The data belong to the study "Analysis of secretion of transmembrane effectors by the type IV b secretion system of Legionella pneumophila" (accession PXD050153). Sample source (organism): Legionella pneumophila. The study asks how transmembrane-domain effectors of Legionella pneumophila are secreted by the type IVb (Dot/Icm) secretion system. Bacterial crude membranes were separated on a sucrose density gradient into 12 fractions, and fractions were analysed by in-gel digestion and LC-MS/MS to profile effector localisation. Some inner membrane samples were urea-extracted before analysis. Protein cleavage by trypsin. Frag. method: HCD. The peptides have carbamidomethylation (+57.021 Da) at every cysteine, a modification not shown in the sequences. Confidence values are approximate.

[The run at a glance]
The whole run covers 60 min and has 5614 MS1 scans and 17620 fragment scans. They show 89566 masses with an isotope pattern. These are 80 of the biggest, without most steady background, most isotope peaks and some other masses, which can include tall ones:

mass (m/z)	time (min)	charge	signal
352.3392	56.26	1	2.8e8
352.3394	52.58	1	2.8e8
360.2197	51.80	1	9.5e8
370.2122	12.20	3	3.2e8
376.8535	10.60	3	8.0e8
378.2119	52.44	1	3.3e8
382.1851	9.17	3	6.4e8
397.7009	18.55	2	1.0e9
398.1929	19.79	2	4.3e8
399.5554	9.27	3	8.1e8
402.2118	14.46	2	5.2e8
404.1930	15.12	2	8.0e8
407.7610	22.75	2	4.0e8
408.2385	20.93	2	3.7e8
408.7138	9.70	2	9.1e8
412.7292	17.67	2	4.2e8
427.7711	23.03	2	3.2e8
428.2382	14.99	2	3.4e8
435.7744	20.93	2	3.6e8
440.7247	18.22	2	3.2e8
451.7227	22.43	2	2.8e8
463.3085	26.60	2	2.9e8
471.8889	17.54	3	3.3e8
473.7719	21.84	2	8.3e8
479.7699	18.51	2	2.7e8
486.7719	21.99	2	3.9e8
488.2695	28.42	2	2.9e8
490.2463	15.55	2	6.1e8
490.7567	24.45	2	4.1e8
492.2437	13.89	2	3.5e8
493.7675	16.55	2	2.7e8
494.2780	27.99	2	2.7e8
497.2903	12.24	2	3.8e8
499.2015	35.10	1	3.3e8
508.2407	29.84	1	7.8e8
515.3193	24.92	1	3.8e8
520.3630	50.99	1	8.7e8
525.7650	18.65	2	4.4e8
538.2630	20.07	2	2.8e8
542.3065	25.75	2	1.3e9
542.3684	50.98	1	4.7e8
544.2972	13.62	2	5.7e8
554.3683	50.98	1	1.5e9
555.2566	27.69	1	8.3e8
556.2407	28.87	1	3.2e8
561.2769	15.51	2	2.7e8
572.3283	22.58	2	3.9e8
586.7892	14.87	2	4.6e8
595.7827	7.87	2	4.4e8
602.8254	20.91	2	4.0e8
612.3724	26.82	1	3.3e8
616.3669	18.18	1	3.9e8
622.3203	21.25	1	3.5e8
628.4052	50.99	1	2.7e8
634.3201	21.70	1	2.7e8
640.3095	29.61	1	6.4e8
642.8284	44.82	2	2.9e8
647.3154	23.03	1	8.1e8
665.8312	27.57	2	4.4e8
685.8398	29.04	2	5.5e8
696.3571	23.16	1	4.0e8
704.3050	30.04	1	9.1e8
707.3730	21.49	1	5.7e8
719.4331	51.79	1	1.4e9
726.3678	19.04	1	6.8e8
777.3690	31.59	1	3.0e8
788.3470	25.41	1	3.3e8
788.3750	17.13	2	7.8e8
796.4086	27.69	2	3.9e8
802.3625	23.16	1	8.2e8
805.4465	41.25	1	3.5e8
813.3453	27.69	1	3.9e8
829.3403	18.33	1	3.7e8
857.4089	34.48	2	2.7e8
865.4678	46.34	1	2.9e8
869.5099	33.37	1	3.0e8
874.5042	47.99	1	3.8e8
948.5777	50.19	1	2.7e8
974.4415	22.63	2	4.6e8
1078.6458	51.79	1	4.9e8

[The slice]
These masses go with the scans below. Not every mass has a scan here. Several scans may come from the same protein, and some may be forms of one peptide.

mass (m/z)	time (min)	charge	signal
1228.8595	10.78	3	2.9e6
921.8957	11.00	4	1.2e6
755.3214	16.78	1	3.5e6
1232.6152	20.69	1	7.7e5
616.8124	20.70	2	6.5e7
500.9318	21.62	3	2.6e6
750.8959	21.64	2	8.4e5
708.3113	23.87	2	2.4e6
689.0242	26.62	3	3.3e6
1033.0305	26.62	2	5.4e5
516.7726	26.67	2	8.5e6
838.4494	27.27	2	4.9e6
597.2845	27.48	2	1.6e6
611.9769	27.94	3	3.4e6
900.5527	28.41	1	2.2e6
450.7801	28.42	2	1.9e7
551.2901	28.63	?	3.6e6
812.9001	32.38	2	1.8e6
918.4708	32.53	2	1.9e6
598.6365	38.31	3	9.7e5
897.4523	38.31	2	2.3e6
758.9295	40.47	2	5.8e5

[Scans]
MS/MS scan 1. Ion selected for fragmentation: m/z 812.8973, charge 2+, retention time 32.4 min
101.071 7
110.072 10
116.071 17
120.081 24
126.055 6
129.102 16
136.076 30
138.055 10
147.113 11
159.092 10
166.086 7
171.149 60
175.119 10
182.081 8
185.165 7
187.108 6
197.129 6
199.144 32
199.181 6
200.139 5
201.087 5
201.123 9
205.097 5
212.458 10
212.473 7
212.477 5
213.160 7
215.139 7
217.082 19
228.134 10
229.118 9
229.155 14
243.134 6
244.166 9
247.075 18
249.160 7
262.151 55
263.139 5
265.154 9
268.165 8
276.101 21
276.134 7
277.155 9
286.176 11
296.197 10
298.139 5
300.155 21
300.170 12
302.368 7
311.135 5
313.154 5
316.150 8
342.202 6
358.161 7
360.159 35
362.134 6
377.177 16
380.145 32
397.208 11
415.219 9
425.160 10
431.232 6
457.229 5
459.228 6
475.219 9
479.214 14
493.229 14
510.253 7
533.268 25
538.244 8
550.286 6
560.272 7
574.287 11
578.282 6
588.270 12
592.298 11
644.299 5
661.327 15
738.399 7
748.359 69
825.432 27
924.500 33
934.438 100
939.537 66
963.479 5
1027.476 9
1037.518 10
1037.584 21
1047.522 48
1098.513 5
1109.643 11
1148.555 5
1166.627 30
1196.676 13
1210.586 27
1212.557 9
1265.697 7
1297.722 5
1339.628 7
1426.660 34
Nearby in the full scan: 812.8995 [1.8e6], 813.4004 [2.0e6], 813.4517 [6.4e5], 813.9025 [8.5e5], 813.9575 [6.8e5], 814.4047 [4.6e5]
Ions assigned: {"175.119": "y1+ +R", "262.151": "y2+ +S", "377.177": "y3+ +D", "533.268": "y5+ +GV", "661.327": "y6+ +Q", "748.359": "y7+ +S", "934.438": "y8+ +W", "1047.522": "y9+ +L", "1210.586": "y10+ +Y", "1339.628": "y11+ +E", "1426.660": "y12+ +S", "199.144": "b2+ +VV", "286.176": "b3+ +S", "415.219": "b4+ +E", "578.282": "b5+ +Y", "644.299": "y6-NH3+", "268.165": "b3-H2O+", "397.208": "b4-H2O+", "560.272": "b5-H2O+", "171.149": "a2+", "550.286": "a5+", "187.108": "internal-VS", "217.082": "internal-SE", "249.160": "internal-YL-CO", "277.155": "internal-YL", "298.139": "internal-VSE-H2O", "300.170": "internal-LW", "316.150": "internal-VSE", "362.134": "internal-SEY-H2O", "380.145": "internal-SEY", "479.214": "internal-VSEY", "493.229": "internal-SEYL", "101.071": "Imm-Q", "136.076": "Imm-Y", "159.092": "Imm-W"}
Peptide call: VVSEYLWSQGVDSR, probability 0.90
Protein: LphA (DotK) (lphA, O53086)

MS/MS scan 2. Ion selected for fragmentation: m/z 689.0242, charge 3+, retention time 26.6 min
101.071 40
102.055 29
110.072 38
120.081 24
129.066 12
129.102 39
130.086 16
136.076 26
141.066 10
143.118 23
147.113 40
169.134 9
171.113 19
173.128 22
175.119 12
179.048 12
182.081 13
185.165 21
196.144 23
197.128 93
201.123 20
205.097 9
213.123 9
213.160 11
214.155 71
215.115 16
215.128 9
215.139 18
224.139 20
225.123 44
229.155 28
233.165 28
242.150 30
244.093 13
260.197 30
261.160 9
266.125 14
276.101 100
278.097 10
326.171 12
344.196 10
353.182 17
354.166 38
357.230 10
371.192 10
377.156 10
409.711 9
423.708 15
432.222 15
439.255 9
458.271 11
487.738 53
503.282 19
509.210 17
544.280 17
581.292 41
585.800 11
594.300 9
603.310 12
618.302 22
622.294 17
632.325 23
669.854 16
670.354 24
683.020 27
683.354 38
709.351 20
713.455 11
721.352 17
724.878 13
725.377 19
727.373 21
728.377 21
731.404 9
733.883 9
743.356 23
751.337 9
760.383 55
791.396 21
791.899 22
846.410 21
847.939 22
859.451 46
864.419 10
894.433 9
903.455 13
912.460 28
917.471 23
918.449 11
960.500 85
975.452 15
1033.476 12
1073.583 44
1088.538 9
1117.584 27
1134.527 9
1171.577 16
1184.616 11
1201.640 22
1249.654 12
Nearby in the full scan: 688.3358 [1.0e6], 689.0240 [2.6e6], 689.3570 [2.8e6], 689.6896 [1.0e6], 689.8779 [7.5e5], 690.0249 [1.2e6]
Ions assigned: {"147.113": "y1+ +K", "260.197": "y2+ +I", "503.282": "y4+ +NE", "632.325": "y5+ +E", "760.383": "y6+ +Q", "859.451": "y7+ +V", "960.500": "y8+ +T", "1073.583": "y9+ +I", "1201.640": "y10+ +Q", "669.854": "y11++ +H", "733.883": "y12++ +Q", "791.396": "y13++ +D", "847.939": "y14++ +I", "912.460": "y15++ +E", "242.150": "b2+ +QL", "371.192": "b3+ +E", "864.419": "b7+", "129.102": "y1-H2O+", "130.086": "y1-NH3+", "743.356": "y6-NH3+", "1184.616": "y10-NH3+", "724.878": "y12-H2O++", "903.455": "y15-H2O++", "224.139": "b2-H2O+", "225.123": "b2-NH3+", "353.182": "b3-H2O+", "354.166": "b3-NH3+", "581.292": "b5-H2O+", "709.351": "b6-H2O+", "846.410": "b7-H2O+", "423.708": "b7-H2O++", "975.452": "b8-NH3+", "487.738": "b8-H2O++", "1088.538": "b9-NH3+", "544.280": "b9-H2O++", "894.433": "b15-H2O++", "101.071": "a1+", "214.155": "a2+", "683.020": "precursor-H2O+++", "683.354": "precursor-NH3+++", "173.128": "internal-TV-CO", "197.128": "internal-IT-H2O", "201.123": "internal-TV", "215.139": "internal-IT", "244.093": "internal-DQ", "266.125": "internal-QH", "509.210": "internal-DQHQ", "102.055": "Imm-E", "110.072": "Imm-H", "670.354": "y11++ 13C", "725.377": "y12-H2O++ 13C", "791.899": "y13++ 13C"}
Peptide call: QLEIDQHQITVQENEIK, probability 0.99
Protein: HlyD family secretion protein (JBJ86_08795, A0AAN5PJT6)

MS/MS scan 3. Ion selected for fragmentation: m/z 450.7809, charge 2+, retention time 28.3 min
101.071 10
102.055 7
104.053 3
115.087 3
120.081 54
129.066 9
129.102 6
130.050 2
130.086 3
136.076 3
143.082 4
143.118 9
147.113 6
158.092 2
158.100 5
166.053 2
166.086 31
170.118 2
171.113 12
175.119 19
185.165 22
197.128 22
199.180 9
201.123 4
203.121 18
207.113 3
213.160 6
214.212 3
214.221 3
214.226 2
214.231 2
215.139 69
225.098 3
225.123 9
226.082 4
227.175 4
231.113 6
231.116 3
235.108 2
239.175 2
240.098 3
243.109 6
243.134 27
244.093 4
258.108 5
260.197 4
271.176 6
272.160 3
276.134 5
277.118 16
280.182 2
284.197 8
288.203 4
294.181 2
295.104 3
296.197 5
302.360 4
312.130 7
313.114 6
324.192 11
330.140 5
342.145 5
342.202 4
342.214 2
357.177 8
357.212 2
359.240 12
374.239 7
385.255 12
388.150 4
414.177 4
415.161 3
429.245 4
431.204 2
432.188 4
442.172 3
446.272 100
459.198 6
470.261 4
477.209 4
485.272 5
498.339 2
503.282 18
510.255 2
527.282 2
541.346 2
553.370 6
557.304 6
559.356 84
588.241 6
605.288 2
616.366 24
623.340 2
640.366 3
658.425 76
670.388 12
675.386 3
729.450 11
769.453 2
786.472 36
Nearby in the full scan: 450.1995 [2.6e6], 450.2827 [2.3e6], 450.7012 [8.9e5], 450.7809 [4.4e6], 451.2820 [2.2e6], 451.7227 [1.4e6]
Ions assigned: {"175.119": "y1+ +R", "288.203": "y2+ +L", "359.240": "y3+ +A", "446.272": "y4+ +S", "559.356": "y5+ +I", "280.182": "y5++", "658.425": "y6+ +V", "243.134": "b2+ +EI", "342.202": "b3+ +V", "158.092": "y1-NH3+", "271.176": "y2-NH3+", "342.214": "y3-NH3+", "429.245": "y4-NH3+", "541.346": "y5-H2O+", "225.123": "b2-H2O+", "324.192": "b3-H2O+", "102.055": "a1+", "215.139": "a2+", "185.165": "internal-IV-CO", "201.123": "internal-IS", "213.160": "internal-IV", "272.160": "internal-ISA"}
Peptide call: EIVISALR, probability 0.99
Protein: CDP-diacylglycerol--glycerol-3-phosphate 3-phosphatidyltransferase (pgsA, A0AAN5T222)

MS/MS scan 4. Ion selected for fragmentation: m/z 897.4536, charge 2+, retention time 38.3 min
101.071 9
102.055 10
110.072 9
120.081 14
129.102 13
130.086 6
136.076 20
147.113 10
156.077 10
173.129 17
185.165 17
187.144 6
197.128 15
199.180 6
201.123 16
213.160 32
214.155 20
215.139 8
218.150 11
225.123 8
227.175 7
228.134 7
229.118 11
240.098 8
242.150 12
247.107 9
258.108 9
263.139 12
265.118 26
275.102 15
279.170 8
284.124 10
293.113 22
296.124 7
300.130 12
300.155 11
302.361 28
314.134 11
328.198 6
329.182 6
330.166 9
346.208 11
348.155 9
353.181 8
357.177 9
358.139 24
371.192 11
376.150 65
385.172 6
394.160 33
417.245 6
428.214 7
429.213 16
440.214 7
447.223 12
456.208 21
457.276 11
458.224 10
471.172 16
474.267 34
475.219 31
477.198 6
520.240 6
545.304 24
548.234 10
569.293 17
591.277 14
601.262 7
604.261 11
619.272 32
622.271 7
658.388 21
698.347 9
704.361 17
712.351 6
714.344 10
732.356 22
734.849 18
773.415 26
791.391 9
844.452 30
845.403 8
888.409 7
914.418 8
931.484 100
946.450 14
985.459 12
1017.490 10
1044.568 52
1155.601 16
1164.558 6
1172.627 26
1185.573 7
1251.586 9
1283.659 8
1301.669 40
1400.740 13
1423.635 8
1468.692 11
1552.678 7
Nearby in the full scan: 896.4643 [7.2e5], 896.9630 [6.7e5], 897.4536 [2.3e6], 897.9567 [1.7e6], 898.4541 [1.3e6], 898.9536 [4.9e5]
Ions assigned: {"147.113": "y1+ +K", "218.150": "y2+ +A", "346.208": "y3+ +Q", "417.245": "y4+ +A", "474.267": "y5+ +G", "545.304": "y6+ +A", "658.388": "y7+ +L", "773.415": "y8+ +D", "844.452": "y9+ +A", "931.484": "y10+ +S", "1044.568": "y11+ +L", "1172.627": "y12+ +Q", "1301.669": "y13+ +E", "1400.740": "y14+ +V", "293.113": "b2+ +EY", "394.160": "b3+ +T", "622.271": "b5+ +VE", "129.102": "y1-H2O+", "130.086": "y1-NH3+", "201.123": "y2-NH3+", "328.198": "y3-H2O+", "329.182": "y3-NH3+", "1155.601": "y12-NH3+", "1283.659": "y13-H2O+", "275.102": "b2-H2O+", "376.150": "b3-H2O+", "475.219": "b4-H2O+", "604.261": "b5-H2O+", "845.403": "b7-H2O+", "102.055": "a1+", "265.118": "a2+", "214.155": "internal-QL-CO", "229.118": "internal-VE", "240.098": "internal-EQ-H2O", "242.150": "internal-QL", "258.108": "internal-EQ", "300.155": "internal-ADL", "330.166": "internal-TVE", "353.181": "internal-EQL-H2O", "357.177": "internal-VEQ", "371.192": "internal-EQL", "458.224": "internal-TVEQ", "101.071": "Imm-Q", "136.076": "Imm-Y"}
Peptide call: EYTVEQLSADLAGAQAK, probability 0.99
Protein: HlyD family secretion protein (JBJ86_08795, A0AAN5PJT6)

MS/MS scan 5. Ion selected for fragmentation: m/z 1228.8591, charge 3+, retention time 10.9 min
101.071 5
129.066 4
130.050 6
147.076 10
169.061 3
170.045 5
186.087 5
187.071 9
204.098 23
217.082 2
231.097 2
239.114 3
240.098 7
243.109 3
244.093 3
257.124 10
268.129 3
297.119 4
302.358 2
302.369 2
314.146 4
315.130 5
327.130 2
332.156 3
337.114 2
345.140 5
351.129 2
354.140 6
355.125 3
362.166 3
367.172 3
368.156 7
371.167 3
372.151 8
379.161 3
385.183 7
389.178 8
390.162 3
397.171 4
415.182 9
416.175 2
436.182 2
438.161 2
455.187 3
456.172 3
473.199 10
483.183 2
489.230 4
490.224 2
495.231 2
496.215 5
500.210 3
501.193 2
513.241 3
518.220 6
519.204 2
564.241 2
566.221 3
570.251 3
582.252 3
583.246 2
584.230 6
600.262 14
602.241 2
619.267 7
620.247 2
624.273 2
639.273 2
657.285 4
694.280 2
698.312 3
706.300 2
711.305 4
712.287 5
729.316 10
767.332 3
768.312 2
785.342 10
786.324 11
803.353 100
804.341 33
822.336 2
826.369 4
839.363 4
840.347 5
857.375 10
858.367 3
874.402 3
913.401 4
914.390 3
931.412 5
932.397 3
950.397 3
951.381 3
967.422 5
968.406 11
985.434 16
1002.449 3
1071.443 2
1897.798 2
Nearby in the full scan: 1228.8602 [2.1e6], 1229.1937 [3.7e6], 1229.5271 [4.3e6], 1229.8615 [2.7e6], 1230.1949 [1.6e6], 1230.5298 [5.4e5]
Ions assigned: {"147.076": "y1+ +Q", "204.098": "y2+ +G", "332.156": "y3+ +Q", "389.178": "y4+ +G", "518.220": "y5+ +E", "619.267": "y6+ +T", "706.300": "y7+ +S", "803.353": "y8+ +P", "931.412": "y9+ +Q", "1002.449": "y10+ +A", "217.082": "b2+ +TD", "345.140": "b3+ +Q", "473.199": "b4+ +Q", "729.316": "b6+ +QQ", "857.375": "b7+ +Q", "985.434": "b8+ +Q", "129.066": "y1-H2O+", "130.050": "y1-NH3+", "186.087": "y2-H2O+", "187.071": "y2-NH3+", "314.146": "y3-H2O+", "315.130": "y3-NH3+", "371.167": "y4-H2O+", "372.151": "y4-NH3+", "500.210": "y5-H2O+", "501.193": "y5-NH3+", "602.241": "y6-NH3+", "785.342": "y8-H2O+", "786.324": "y8-NH3+", "913.401": "y9-H2O+", "914.390": "y9-NH3+", "327.130": "b3-H2O+", "455.187": "b4-H2O+", "456.172": "b4-NH3+", "583.246": "b5-H2O+", "584.230": "b5-NH3+", "711.305": "b6-H2O+", "712.287": "b6-NH3+", "839.363": "b7-H2O+", "840.347": "b7-NH3+", "967.422": "b8-H2O+", "968.406": "b8-NH3+", "231.097": "internal-TE", "243.109": "internal-NQ", "244.093": "internal-DQ", "257.124": "internal-QQ", "385.183": "internal-QQQ", "415.182": "internal-PSTE", "416.175": "internal-TEGQ", "513.241": "internal-QQQQ", "570.251": "internal-PTDQQ", "600.262": "internal-PSTEGQ", "698.312": "internal-PTDQQQ", "101.071": "Imm-Q"}
Peptide call: TDQQQQQQPTDQQQQGGEN(+0.98)TGNNQAQPSTEGQGQ, probability 0.20; alternatively TDQQQQQQPTDQQQQGGENTGN(+0.98)NQAQPSTEGQGQ, probability 0.20; alternatively TDQQQQQQPTDQQQQGGENTGNN(+0.98)QAQPSTEGQGQ, probability 0.20; alternatively TDQQQQQQPTDQQQ(+0.98)QGGENTGNNQAQPSTEGQGQ, probability 0.05
Protein: Uncharacterized protein (C3928_09070, A0A133X5M5), if the peptide is right

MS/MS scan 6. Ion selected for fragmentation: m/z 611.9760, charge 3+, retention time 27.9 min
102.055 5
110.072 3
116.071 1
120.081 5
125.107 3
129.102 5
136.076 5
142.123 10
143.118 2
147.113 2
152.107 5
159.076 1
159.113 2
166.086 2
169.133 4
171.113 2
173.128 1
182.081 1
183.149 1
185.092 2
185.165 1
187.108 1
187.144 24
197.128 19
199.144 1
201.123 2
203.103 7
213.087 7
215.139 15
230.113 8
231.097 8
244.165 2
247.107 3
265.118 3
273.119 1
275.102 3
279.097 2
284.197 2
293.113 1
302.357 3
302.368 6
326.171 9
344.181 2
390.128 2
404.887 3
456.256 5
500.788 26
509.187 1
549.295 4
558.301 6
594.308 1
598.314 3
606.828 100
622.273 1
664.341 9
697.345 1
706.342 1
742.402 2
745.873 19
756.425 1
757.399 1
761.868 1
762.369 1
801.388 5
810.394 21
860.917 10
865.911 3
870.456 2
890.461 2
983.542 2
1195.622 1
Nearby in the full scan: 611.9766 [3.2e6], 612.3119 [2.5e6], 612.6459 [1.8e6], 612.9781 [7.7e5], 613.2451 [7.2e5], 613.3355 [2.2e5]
Ions assigned: no ion series assigned
Peptide call: no reliable match

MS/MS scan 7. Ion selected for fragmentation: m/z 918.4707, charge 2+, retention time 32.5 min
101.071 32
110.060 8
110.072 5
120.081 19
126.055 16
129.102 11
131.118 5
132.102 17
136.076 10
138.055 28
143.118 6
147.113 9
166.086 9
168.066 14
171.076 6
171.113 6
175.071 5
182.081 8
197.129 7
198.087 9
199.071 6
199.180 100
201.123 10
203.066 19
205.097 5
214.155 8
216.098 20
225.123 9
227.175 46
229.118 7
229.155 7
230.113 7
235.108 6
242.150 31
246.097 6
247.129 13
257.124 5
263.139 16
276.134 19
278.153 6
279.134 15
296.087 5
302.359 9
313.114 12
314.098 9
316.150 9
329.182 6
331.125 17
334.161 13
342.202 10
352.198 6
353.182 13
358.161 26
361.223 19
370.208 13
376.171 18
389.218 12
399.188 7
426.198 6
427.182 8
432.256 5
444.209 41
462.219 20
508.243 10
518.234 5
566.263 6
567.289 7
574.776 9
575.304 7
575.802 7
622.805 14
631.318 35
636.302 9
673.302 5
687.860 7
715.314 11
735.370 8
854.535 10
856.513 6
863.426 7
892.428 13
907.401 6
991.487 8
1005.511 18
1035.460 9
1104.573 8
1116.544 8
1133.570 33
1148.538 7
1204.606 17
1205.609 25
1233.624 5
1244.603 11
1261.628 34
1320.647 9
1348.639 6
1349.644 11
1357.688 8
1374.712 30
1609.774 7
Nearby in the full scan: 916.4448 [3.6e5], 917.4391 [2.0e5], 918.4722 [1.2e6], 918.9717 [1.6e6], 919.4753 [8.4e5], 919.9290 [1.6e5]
Ions assigned: {"147.113": "y1+ +K", "278.153": "y2+ +M", "508.243": "y4+ +TE", "636.302": "y5+ +Q", "735.370": "y6+ +V", "863.426": "y7+ +Q", "991.487": "y8+ +Q", "1104.573": "y9+ +L", "1233.624": "y10+ +E", "1320.647": "y11+ +S", "1609.774": "y14+ +STT", "227.175": "b2+ +LI", "129.102": "y1-H2O+", "199.180": "a2+", "101.071": "Imm-Q"}
Peptide call: LISTTSELQQVQTEMK, probability 0.90
Protein: TolC family protein (JBJ86_06840, A0AAN5PHH6)

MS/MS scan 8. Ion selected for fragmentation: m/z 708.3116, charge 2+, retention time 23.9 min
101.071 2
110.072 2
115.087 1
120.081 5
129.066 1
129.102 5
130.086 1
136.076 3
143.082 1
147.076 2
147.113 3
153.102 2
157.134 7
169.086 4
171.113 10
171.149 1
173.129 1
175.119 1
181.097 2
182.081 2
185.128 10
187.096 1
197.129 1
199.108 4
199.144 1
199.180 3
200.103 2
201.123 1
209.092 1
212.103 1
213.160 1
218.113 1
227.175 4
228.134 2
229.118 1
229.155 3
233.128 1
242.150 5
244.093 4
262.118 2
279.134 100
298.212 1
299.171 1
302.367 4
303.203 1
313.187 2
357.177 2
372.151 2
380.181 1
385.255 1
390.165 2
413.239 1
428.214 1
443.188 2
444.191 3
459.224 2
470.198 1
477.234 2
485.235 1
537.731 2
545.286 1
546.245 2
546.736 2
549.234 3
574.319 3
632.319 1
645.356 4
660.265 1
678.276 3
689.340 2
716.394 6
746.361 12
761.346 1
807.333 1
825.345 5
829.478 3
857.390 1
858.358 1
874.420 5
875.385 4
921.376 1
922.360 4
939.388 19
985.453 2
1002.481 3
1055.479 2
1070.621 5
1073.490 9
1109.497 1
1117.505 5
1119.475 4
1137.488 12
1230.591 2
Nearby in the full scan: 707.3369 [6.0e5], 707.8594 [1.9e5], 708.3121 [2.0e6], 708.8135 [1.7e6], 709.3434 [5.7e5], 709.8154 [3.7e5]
Ions assigned: no ion series assigned
Peptide call: no confident match

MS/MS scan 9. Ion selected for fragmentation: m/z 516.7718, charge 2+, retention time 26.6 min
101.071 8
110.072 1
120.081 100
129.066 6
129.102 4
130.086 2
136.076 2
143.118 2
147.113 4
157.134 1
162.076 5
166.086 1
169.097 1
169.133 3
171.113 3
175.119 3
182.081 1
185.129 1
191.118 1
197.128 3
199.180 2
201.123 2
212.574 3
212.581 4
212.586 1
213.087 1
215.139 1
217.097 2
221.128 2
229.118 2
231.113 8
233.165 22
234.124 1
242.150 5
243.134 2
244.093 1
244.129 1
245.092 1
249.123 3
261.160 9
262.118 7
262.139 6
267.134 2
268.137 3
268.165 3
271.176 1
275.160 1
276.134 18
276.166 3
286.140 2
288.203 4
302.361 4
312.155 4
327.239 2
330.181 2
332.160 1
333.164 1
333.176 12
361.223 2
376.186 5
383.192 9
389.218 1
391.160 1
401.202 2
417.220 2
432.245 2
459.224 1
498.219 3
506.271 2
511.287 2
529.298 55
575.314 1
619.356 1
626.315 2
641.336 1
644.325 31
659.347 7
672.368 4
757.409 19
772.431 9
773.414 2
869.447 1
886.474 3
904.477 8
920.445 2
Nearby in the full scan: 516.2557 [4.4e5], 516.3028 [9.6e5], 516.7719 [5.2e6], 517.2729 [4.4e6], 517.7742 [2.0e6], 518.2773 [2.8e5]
Ions assigned: {"147.113": "y1+ +K", "262.139": "y2+ +D", "333.176": "y3+ +A", "432.245": "y4+ +V", "529.298": "y5+ +P", "644.325": "y6+ +D", "757.409": "y7+ +L", "904.477": "y8+ +F", "129.066": "b2+ +GA", "276.134": "b3+ +F", "389.218": "b4+ +L", "129.102": "y1-H2O+", "130.086": "y1-NH3+", "244.129": "y2-H2O+", "511.287": "y5-H2O+", "626.315": "y6-H2O+", "886.474": "y8-H2O+", "101.071": "a2+", "361.223": "a4+", "143.118": "internal-VA-CO", "169.133": "internal-PV-CO", "171.113": "internal-VA", "197.128": "internal-PV", "201.123": "internal-LD-CO", "213.087": "internal-DP", "229.118": "internal-LD", "233.165": "internal-FL-CO", "261.160": "internal-FL", "268.165": "internal-PVA", "286.140": "internal-VAD", "312.155": "internal-DPV", "376.186": "internal-FLD", "383.192": "internal-DPVA", "120.081": "Imm-F"}
Peptide call: GAFLDPVADK, probability 0.99
Protein: CDP-diacylglycerol--glycerol-3-phosphate 3-phosphatidyltransferase (pgsA, A0AAN5T222)

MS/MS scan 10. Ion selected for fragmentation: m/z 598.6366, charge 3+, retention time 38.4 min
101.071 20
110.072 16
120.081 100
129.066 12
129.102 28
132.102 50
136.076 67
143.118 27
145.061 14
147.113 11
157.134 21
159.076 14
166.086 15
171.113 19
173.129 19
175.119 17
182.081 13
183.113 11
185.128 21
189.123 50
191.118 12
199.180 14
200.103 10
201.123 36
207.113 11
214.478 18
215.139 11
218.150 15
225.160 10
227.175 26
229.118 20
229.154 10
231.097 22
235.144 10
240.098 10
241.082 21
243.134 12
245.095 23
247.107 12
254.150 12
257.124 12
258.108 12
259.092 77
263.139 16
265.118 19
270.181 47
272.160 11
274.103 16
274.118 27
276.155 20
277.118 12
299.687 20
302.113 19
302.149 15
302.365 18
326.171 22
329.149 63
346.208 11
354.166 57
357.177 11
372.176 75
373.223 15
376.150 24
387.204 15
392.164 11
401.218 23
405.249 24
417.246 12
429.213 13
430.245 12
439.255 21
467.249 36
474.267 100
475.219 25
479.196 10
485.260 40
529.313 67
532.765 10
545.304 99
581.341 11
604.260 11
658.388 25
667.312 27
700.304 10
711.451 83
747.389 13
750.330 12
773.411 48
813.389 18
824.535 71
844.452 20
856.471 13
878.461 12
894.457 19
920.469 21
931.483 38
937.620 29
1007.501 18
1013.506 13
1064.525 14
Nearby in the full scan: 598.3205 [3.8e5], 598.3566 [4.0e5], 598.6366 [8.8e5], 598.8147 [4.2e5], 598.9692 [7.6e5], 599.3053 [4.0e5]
Same neutral mass as scan 4, in a different charge state and at about the same time. The peaks in common include scan 4's y3+, y4+, y5+, y6+, y7+, y8+, y9+ and y10+.
Ions assigned: {"147.113": "y1+ +K", "218.150": "y2+ +A", "346.208": "y3+ +Q", "417.246": "y4+ +A", "474.267": "y5+ +G", "545.304": "y6+ +A", "658.388": "y7+ +L", "773.411": "y8+ +D", "844.452": "y9+ +A", "931.483": "y10+ +S", "750.330": "b6+", "129.102": "y1-H2O+", "201.123": "y2-NH3+", "376.150": "b3-H2O+", "475.219": "b4-H2O+", "604.260": "b5-H2O+", "265.118": "a2+", "200.103": "internal-AGA", "254.150": "internal-LSA-H2O", "257.124": "internal-GAQ", "272.160": "internal-LSA", "274.103": "internal-SAD", "357.177": "internal-VEQ", "101.071": "Imm-Q", "136.076": "Imm-Y"}
Peptide call: EYTVEQLSADLAGAQAK, probability 0.99
Protein: HlyD family secretion protein (JBJ86_08795, A0AAN5PJT6)

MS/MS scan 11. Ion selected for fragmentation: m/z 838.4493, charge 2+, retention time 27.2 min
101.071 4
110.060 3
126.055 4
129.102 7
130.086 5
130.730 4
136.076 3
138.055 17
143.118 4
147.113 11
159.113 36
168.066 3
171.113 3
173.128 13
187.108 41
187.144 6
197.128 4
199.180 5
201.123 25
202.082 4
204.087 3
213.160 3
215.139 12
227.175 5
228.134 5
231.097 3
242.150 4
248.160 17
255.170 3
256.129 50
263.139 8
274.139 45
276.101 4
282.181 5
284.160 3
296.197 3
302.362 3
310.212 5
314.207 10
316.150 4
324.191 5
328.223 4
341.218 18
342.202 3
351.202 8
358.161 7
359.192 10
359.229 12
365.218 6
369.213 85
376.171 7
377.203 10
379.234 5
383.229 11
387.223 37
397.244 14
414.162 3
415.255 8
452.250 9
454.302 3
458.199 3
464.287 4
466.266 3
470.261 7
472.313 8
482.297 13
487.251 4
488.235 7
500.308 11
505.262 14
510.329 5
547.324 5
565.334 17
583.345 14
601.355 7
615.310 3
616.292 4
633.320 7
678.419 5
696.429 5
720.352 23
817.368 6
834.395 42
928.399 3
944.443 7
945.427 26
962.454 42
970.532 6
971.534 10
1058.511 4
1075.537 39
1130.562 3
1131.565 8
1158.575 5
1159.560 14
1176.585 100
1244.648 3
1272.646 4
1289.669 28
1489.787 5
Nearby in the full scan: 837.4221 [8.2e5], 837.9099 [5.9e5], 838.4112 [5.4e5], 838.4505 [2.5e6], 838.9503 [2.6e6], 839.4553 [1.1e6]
Ions assigned: {"147.113": "y1+ +K", "248.160": "y2+ +T", "377.203": "y3+ +E", "505.262": "y4+ +Q", "633.320": "y5+ +Q", "720.352": "y6+ +S", "834.395": "y7+ +N", "962.454": "y8+ +Q", "1075.537": "y9+ +L", "1176.585": "y10+ +T", "1289.669": "y11+ +I", "1489.787": "y13+ +SL", "187.108": "b2+ +SV", "274.139": "b3+ +S", "387.223": "b4+ +L", "500.308": "b5+ +I", "601.355": "b6+ +T", "129.102": "y1-H2O+", "130.086": "y1-NH3+", "359.192": "y3-H2O+", "487.251": "y4-H2O+", "488.235": "y4-NH3+", "615.310": "y5-H2O+", "616.292": "y5-NH3+", "817.368": "y7-NH3+", "944.443": "y8-H2O+", "945.427": "y8-NH3+", "1058.511": "y9-NH3+", "1158.575": "y10-H2O+", "1159.560": "y10-NH3+", "1272.646": "y11-NH3+", "256.129": "b3-H2O+", "369.213": "b4-H2O+", "482.297": "b5-H2O+", "583.345": "b6-H2O+", "696.429": "b7-H2O+", "159.113": "a2+", "359.229": "a4+", "472.313": "a5+", "173.128": "internal-SL-CO", "187.144": "internal-IT-CO", "197.128": "internal-IT-H2O", "199.180": "internal-LI-CO", "201.123": "internal-SL", "202.082": "internal-NS", "215.139": "internal-IT", "227.175": "internal-LI", "231.097": "internal-ET", "242.150": "internal-LQ", "296.197": "internal-SLI-H2O", "310.212": "internal-LIT-H2O", "314.207": "internal-SLI", "328.223": "internal-LIT", "415.255": "internal-SLIT", "458.199": "internal-QNSQ", "101.071": "Imm-Q"}
Peptide call: SVSLITLQNSQQETK, probability 0.99
Protein: HlyD family secretion protein (JBJ86_08795, A0AAN5PJT6)

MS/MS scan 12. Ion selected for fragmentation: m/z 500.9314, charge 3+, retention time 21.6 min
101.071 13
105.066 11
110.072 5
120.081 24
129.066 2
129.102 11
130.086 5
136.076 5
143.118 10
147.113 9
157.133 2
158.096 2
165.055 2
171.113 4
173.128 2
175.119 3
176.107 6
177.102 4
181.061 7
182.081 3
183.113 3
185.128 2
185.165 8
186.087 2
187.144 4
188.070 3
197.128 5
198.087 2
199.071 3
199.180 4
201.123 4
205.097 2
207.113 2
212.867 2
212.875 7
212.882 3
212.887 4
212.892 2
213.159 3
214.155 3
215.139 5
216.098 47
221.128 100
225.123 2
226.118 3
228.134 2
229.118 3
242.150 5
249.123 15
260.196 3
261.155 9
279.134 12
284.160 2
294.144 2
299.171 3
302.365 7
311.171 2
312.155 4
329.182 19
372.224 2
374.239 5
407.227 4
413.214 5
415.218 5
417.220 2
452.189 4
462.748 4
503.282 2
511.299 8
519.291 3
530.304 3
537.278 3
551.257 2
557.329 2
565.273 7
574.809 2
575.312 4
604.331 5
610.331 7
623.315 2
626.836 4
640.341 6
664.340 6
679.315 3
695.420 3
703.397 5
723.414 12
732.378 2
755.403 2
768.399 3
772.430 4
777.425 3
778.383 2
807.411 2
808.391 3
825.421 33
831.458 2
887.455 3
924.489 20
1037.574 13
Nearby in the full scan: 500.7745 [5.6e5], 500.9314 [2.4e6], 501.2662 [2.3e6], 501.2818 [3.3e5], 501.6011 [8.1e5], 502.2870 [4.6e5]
Ions assigned: {"147.113": "y1+ +K", "261.155": "y2+ +N", "374.239": "y3+ +I", "511.299": "y4+ +H", "640.341": "y5+ +E", "768.399": "y6+ +Q", "825.421": "y7+ +G", "413.214": "y7++", "924.489": "y8+ +V", "462.748": "y8++", "1037.574": "y9+ +L", "519.291": "y9++", "626.836": "y11++ +SQ", "249.123": "b2+ +TF", "129.102": "y1-H2O+", "130.086": "y1-NH3+", "623.315": "y5-NH3+", "807.411": "y7-H2O+", "808.391": "y7-NH3+", "574.809": "y10-NH3++", "221.128": "a2+", "185.165": "internal-LV-CO", "186.087": "internal-GQ", "198.087": "internal-SQ-H2O", "213.159": "internal-LV", "214.155": "internal-QL-CO", "216.098": "internal-SQ", "228.134": "internal-IN", "242.150": "internal-QL", "311.171": "internal-SQL-H2O", "329.182": "internal-SQL", "452.189": "internal-GQEH", "101.071": "Imm-Q", "110.072": "Imm-H", "120.081": "Imm-F"}
Peptide call: TFSQLVGQEHINK, probability 0.99
Protein: DNA polymerase III subunit gamma/tau (dnaX, A0AAP3MBR0)

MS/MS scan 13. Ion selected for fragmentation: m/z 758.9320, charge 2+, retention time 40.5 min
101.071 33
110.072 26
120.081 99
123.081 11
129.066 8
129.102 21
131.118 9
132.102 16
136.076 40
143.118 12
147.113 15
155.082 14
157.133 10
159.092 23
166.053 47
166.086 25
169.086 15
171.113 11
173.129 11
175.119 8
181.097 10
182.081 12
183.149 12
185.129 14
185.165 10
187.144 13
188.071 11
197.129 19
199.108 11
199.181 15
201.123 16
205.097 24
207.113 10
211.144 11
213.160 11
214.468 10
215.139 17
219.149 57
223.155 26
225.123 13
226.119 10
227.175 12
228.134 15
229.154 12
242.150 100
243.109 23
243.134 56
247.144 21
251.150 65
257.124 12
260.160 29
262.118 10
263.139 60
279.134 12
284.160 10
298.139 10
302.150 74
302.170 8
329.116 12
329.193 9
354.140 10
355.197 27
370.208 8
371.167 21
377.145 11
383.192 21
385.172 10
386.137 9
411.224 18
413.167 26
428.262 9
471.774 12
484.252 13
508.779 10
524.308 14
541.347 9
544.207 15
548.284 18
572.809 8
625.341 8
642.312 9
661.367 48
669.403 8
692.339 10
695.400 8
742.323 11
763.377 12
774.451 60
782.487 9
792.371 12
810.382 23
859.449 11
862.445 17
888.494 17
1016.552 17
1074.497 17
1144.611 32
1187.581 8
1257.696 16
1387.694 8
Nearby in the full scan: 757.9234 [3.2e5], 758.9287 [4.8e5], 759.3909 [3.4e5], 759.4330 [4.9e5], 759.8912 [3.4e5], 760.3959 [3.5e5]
Ions assigned: {"132.102": "y1+ +L", "260.160": "y2+ +Q", "251.150": "b2+ +HL", "548.284": "b5+ +PAE", "661.367": "b6+ +L", "774.451": "b7+ +I", "888.494": "b8+ +N", "1016.552": "b9+ +Q", "508.779": "b9++", "1144.611": "b10+ +Q", "572.809": "b10++", "1257.696": "b11+ +L", "242.150": "y2-H2O+", "243.134": "y2-NH3+", "223.155": "a2+", "298.139": "internal-PAE", "370.208": "internal-QQL", "371.167": "internal-NQQ", "411.224": "internal-LPAE", "484.252": "internal-INQQ", "524.308": "internal-PAELI", "101.071": "Imm-Q", "110.072": "Imm-H"}
Peptide call: HLPAELINQQLQL, probability 0.99
Protein: DNA polymerase III subunit gamma/tau (dnaX, A0AAP3MBR0)

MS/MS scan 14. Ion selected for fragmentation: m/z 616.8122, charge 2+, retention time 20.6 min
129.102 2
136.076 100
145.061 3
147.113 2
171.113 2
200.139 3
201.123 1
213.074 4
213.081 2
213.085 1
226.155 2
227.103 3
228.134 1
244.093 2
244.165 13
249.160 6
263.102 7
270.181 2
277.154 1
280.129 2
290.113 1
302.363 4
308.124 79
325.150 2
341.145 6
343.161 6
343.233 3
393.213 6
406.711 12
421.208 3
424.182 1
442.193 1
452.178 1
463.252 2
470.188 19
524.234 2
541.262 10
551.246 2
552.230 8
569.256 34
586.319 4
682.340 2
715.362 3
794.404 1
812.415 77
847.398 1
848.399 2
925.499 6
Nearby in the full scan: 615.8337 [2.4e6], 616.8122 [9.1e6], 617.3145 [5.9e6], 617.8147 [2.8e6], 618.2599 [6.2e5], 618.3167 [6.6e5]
Ions assigned: {"147.113": "y1+ +K", "244.165": "y2+ +P", "343.233": "y3+ +V", "586.319": "y5+ +NE", "715.362": "y6+ +E", "812.415": "y7+ +P", "406.711": "y7++", "925.499": "y8+ +I", "463.252": "y8++", "145.061": "b2+ +SG", "308.124": "b3+ +Y", "421.208": "b4+ +I", "129.102": "y1-H2O+", "226.155": "y2-H2O+", "794.404": "y7-H2O+", "290.113": "b3-H2O+", "280.129": "a3+", "393.213": "a4+", "227.103": "internal-PE", "244.093": "internal-EN", "249.160": "internal-YI-CO", "277.154": "internal-YI", "325.150": "internal-NEV-H2O", "341.145": "internal-PEN", "343.161": "internal-NEV", "470.188": "internal-PENE", "569.256": "internal-PENEV", "136.076": "Imm-Y"}
Peptide call: SGYIPENEVPK, probability 0.99
Protein: LphA (DotK) (lphA, O53086)

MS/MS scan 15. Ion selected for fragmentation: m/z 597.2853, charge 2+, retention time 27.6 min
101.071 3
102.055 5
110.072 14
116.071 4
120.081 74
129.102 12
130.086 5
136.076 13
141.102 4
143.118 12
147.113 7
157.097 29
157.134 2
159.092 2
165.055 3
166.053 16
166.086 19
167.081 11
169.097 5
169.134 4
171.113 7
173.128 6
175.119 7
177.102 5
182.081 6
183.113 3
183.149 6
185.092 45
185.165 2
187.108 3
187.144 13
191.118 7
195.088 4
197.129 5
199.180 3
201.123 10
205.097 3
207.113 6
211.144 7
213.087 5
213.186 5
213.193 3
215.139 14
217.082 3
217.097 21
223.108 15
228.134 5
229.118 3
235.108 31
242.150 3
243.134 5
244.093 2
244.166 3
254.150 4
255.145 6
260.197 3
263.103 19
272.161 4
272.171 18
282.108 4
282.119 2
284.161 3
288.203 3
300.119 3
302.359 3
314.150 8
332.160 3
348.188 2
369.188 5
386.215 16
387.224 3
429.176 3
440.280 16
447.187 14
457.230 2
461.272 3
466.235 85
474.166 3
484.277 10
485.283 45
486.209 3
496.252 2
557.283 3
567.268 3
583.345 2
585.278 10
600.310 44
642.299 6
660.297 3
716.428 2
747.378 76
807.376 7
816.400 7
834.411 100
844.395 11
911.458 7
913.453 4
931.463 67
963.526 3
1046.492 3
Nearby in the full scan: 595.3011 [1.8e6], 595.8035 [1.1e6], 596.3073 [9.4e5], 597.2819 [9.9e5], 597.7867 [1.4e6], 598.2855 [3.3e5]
Ions assigned: {"175.119": "y1+ +R", "272.171": "y2+ +P", "386.215": "y3+ +N", "485.283": "y4+ +V", "600.310": "y5+ +D", "747.378": "y6+ +F", "834.411": "y7+ +S", "931.463": "y8+ +P", "466.235": "y8++", "1046.492": "y9+ +D", "263.103": "b2+ +FD", "447.187": "b4+ +PS", "255.145": "y2-NH3+", "369.188": "y3-NH3+", "816.400": "y7-H2O+", "913.453": "y8-H2O+", "457.230": "y8-H2O++", "429.176": "b4-H2O+", "235.108": "a2+", "332.160": "a3+", "157.097": "internal-PS-CO", "167.081": "internal-PS-H2O", "185.092": "internal-PS", "213.087": "internal-DP", "282.108": "internal-DPS-H2O", "300.119": "internal-DPS", "660.297": "internal-PSFDVN", "120.081": "Imm-F"}
Peptide call: FDPSFDVNPR, probability 0.99
Protein: TolC family protein (JBJ86_06840, A0AAN5PHH6)

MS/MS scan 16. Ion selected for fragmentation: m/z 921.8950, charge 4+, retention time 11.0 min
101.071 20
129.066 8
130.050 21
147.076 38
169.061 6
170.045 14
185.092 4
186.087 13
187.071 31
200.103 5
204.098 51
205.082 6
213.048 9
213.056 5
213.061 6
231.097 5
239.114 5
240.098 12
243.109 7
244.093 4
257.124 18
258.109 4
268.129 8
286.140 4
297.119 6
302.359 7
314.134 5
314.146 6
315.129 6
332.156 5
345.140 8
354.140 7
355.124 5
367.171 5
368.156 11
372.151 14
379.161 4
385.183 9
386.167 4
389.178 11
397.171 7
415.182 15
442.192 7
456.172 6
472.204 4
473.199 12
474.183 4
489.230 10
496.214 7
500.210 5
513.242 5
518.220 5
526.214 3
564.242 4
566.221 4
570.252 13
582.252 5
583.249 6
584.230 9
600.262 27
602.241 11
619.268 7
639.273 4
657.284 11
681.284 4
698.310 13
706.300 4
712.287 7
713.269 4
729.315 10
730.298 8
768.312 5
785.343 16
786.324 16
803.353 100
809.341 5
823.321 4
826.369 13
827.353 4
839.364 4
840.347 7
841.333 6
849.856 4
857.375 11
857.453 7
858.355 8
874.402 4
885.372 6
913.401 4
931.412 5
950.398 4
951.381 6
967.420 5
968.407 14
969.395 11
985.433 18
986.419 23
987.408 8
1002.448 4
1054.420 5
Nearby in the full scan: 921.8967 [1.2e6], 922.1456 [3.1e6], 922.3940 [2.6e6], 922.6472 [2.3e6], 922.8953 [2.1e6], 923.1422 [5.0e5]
Ions assigned: {"147.076": "y1+ +Q", "204.098": "y2+ +G", "332.156": "y3+ +Q", "389.178": "y4+ +G", "518.220": "y5+ +E", "619.268": "y6+ +T", "706.300": "y7+ +S", "803.353": "y8+ +P", "931.412": "y9+ +Q", "1002.448": "y10+ +A", "345.140": "b3+ +TDQ", "473.199": "b4+ +Q", "602.241": "b5+ +Q(+0.98)", "730.298": "b6+ +Q", "858.355": "b7+ +Q", "986.419": "b8+ +Q", "129.066": "y1-H2O+", "130.050": "y1-NH3+", "186.087": "y2-H2O+", "187.071": "y2-NH3+", "314.146": "y3-H2O+", "315.129": "y3-NH3+", "372.151": "y4-NH3+", "500.210": "y5-H2O+", "785.343": "y8-H2O+", "786.324": "y8-NH3+", "913.401": "y9-H2O+", "456.172": "b4-NH3+", "584.230": "b5-H2O+", "712.287": "b6-H2O+", "713.269": "b6-NH3+", "840.347": "b7-H2O+", "841.333": "b7-NH3+", "968.407": "b8-H2O+", "969.395": "b8-NH3+", "185.092": "internal-PS", "200.103": "internal-QA", "231.097": "internal-TE", "243.109": "internal-NQ", "244.093": "internal-DQ", "257.124": "internal-QQ", "258.109": "internal-QQ(+0.98)", "268.129": "internal-PST-H2O", "286.140": "internal-PST", "314.134": "internal-PTD", "385.183": "internal-QQQ", "386.167": "internal-QQQ(+0.98)", "415.182": "internal-PSTE", "442.192": "internal-QPTD", "472.204": "internal-PSTEG", "513.242": "internal-QQQQ", "570.252": "internal-PTDQQ", "600.262": "internal-PSTEGQ", "698.310": "internal-PTDQQQ", "101.071": "Imm-Q"}
Peptide call: TDQQQ(+0.98)QQQPTDQQQQGGENTGNNQAQPSTEGQGQ, probability 0.15; alternatively TDQQ(+0.98)QQQQPTDQQQQGGENTGNNQAQPSTEGQGQ, probability 0.10; alternatively TDQQQQQQPTDQQQ(+0.98)QGGENTGNNQAQPSTEGQGQ, probability 0.05; alternatively TDQQQQQQPTDQQ(+0.98)QQGGENTGNNQAQPSTEGQGQ, probability 0.05
Same sequence; the site is what is uncertain.
Protein: Uncharacterized protein (C3928_09070, A0A133X5M5), if the peptide is right

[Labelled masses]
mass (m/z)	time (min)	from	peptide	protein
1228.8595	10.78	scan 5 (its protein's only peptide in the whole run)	TDQQQQQQPTDQQQQGGEN(+0.98)TGNNQAQPSTEGQGQ (only a guess)	Uncharacterized protein (A0A133X5M5), if the peptide is right (rests on one peptide)
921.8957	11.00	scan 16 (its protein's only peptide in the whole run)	TDQQQ(+0.98)QQQPTDQQQQGGENTGNNQAQPSTEGQGQ (only a guess)	Uncharacterized protein (A0A133X5M5), if the peptide is right (rests on one peptide)
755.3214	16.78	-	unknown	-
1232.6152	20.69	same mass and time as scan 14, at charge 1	SGYIPENEVPK	lphA
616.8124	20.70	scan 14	SGYIPENEVPK	lphA
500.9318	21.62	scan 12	TFSQLVGQEHINK	dnaX
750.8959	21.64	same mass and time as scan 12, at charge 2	TFSQLVGQEHINK	dnaX
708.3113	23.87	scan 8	unknown	-
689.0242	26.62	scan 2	QLEIDQHQITVQENEIK	HlyD family secretion protein (A0AAN5PJT6)
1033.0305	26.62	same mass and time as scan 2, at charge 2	QLEIDQHQITVQENEIK	HlyD family secretion protein (A0AAN5PJT6)
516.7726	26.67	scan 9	GAFLDPVADK	pgsA
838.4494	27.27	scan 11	SVSLITLQNSQQETK	HlyD family secretion protein (A0AAN5PJT6)
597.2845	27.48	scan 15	FDPSFDVNPR	TolC family protein (A0AAN5PHH6)
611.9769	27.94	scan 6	unknown	-
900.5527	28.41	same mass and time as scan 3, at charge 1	EIVISALR	pgsA
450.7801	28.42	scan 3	EIVISALR	pgsA
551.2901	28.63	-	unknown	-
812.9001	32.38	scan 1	VVSEYLWSQGVDSR	lphA
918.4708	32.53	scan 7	LISTTSELQQVQTEMK	TolC family protein (A0AAN5PHH6)
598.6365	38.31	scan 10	EYTVEQLSADLAGAQAK	HlyD family secretion protein (A0AAN5PJT6)
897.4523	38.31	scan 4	EYTVEQLSADLAGAQAK	HlyD family secretion protein (A0AAN5PJT6)
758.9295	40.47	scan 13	HLPAELINQQLQL	dnaX

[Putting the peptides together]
- Scans 1 and 14: 2 peptides of LphA (DotK) (lphA, O53086). These scans cover residues 30-40 and 139-152 of its 189 residues.
- Scans 2, 4, 10 and 11: 3 peptides of HlyD family secretion protein (JBJ86_08795, A0AAN5PJT6). These scans cover residues 101-117, 157-171 and 183-199 of its 350 residues.
- Scans 3 and 9: 2 peptides of CDP-diacylglycerol--glycerol-3-phosphate 3-phosphatidyltransferase (pgsA, A0AAN5T222). These scans cover residues 65-74 and 104-111 of its 187 residues.
- Scans 7 and 15: 2 peptides of TolC family protein (JBJ86_06840, A0AAN5PHH6). These scans cover residues 69-78 and 360-375 of its 465 residues.
- Scans 12 and 13: 2 peptides of DNA polymerase III subunit gamma/tau (dnaX, A0AAP3MBR0). These scans cover residues 14-26 and 177-189 of its 556 residues.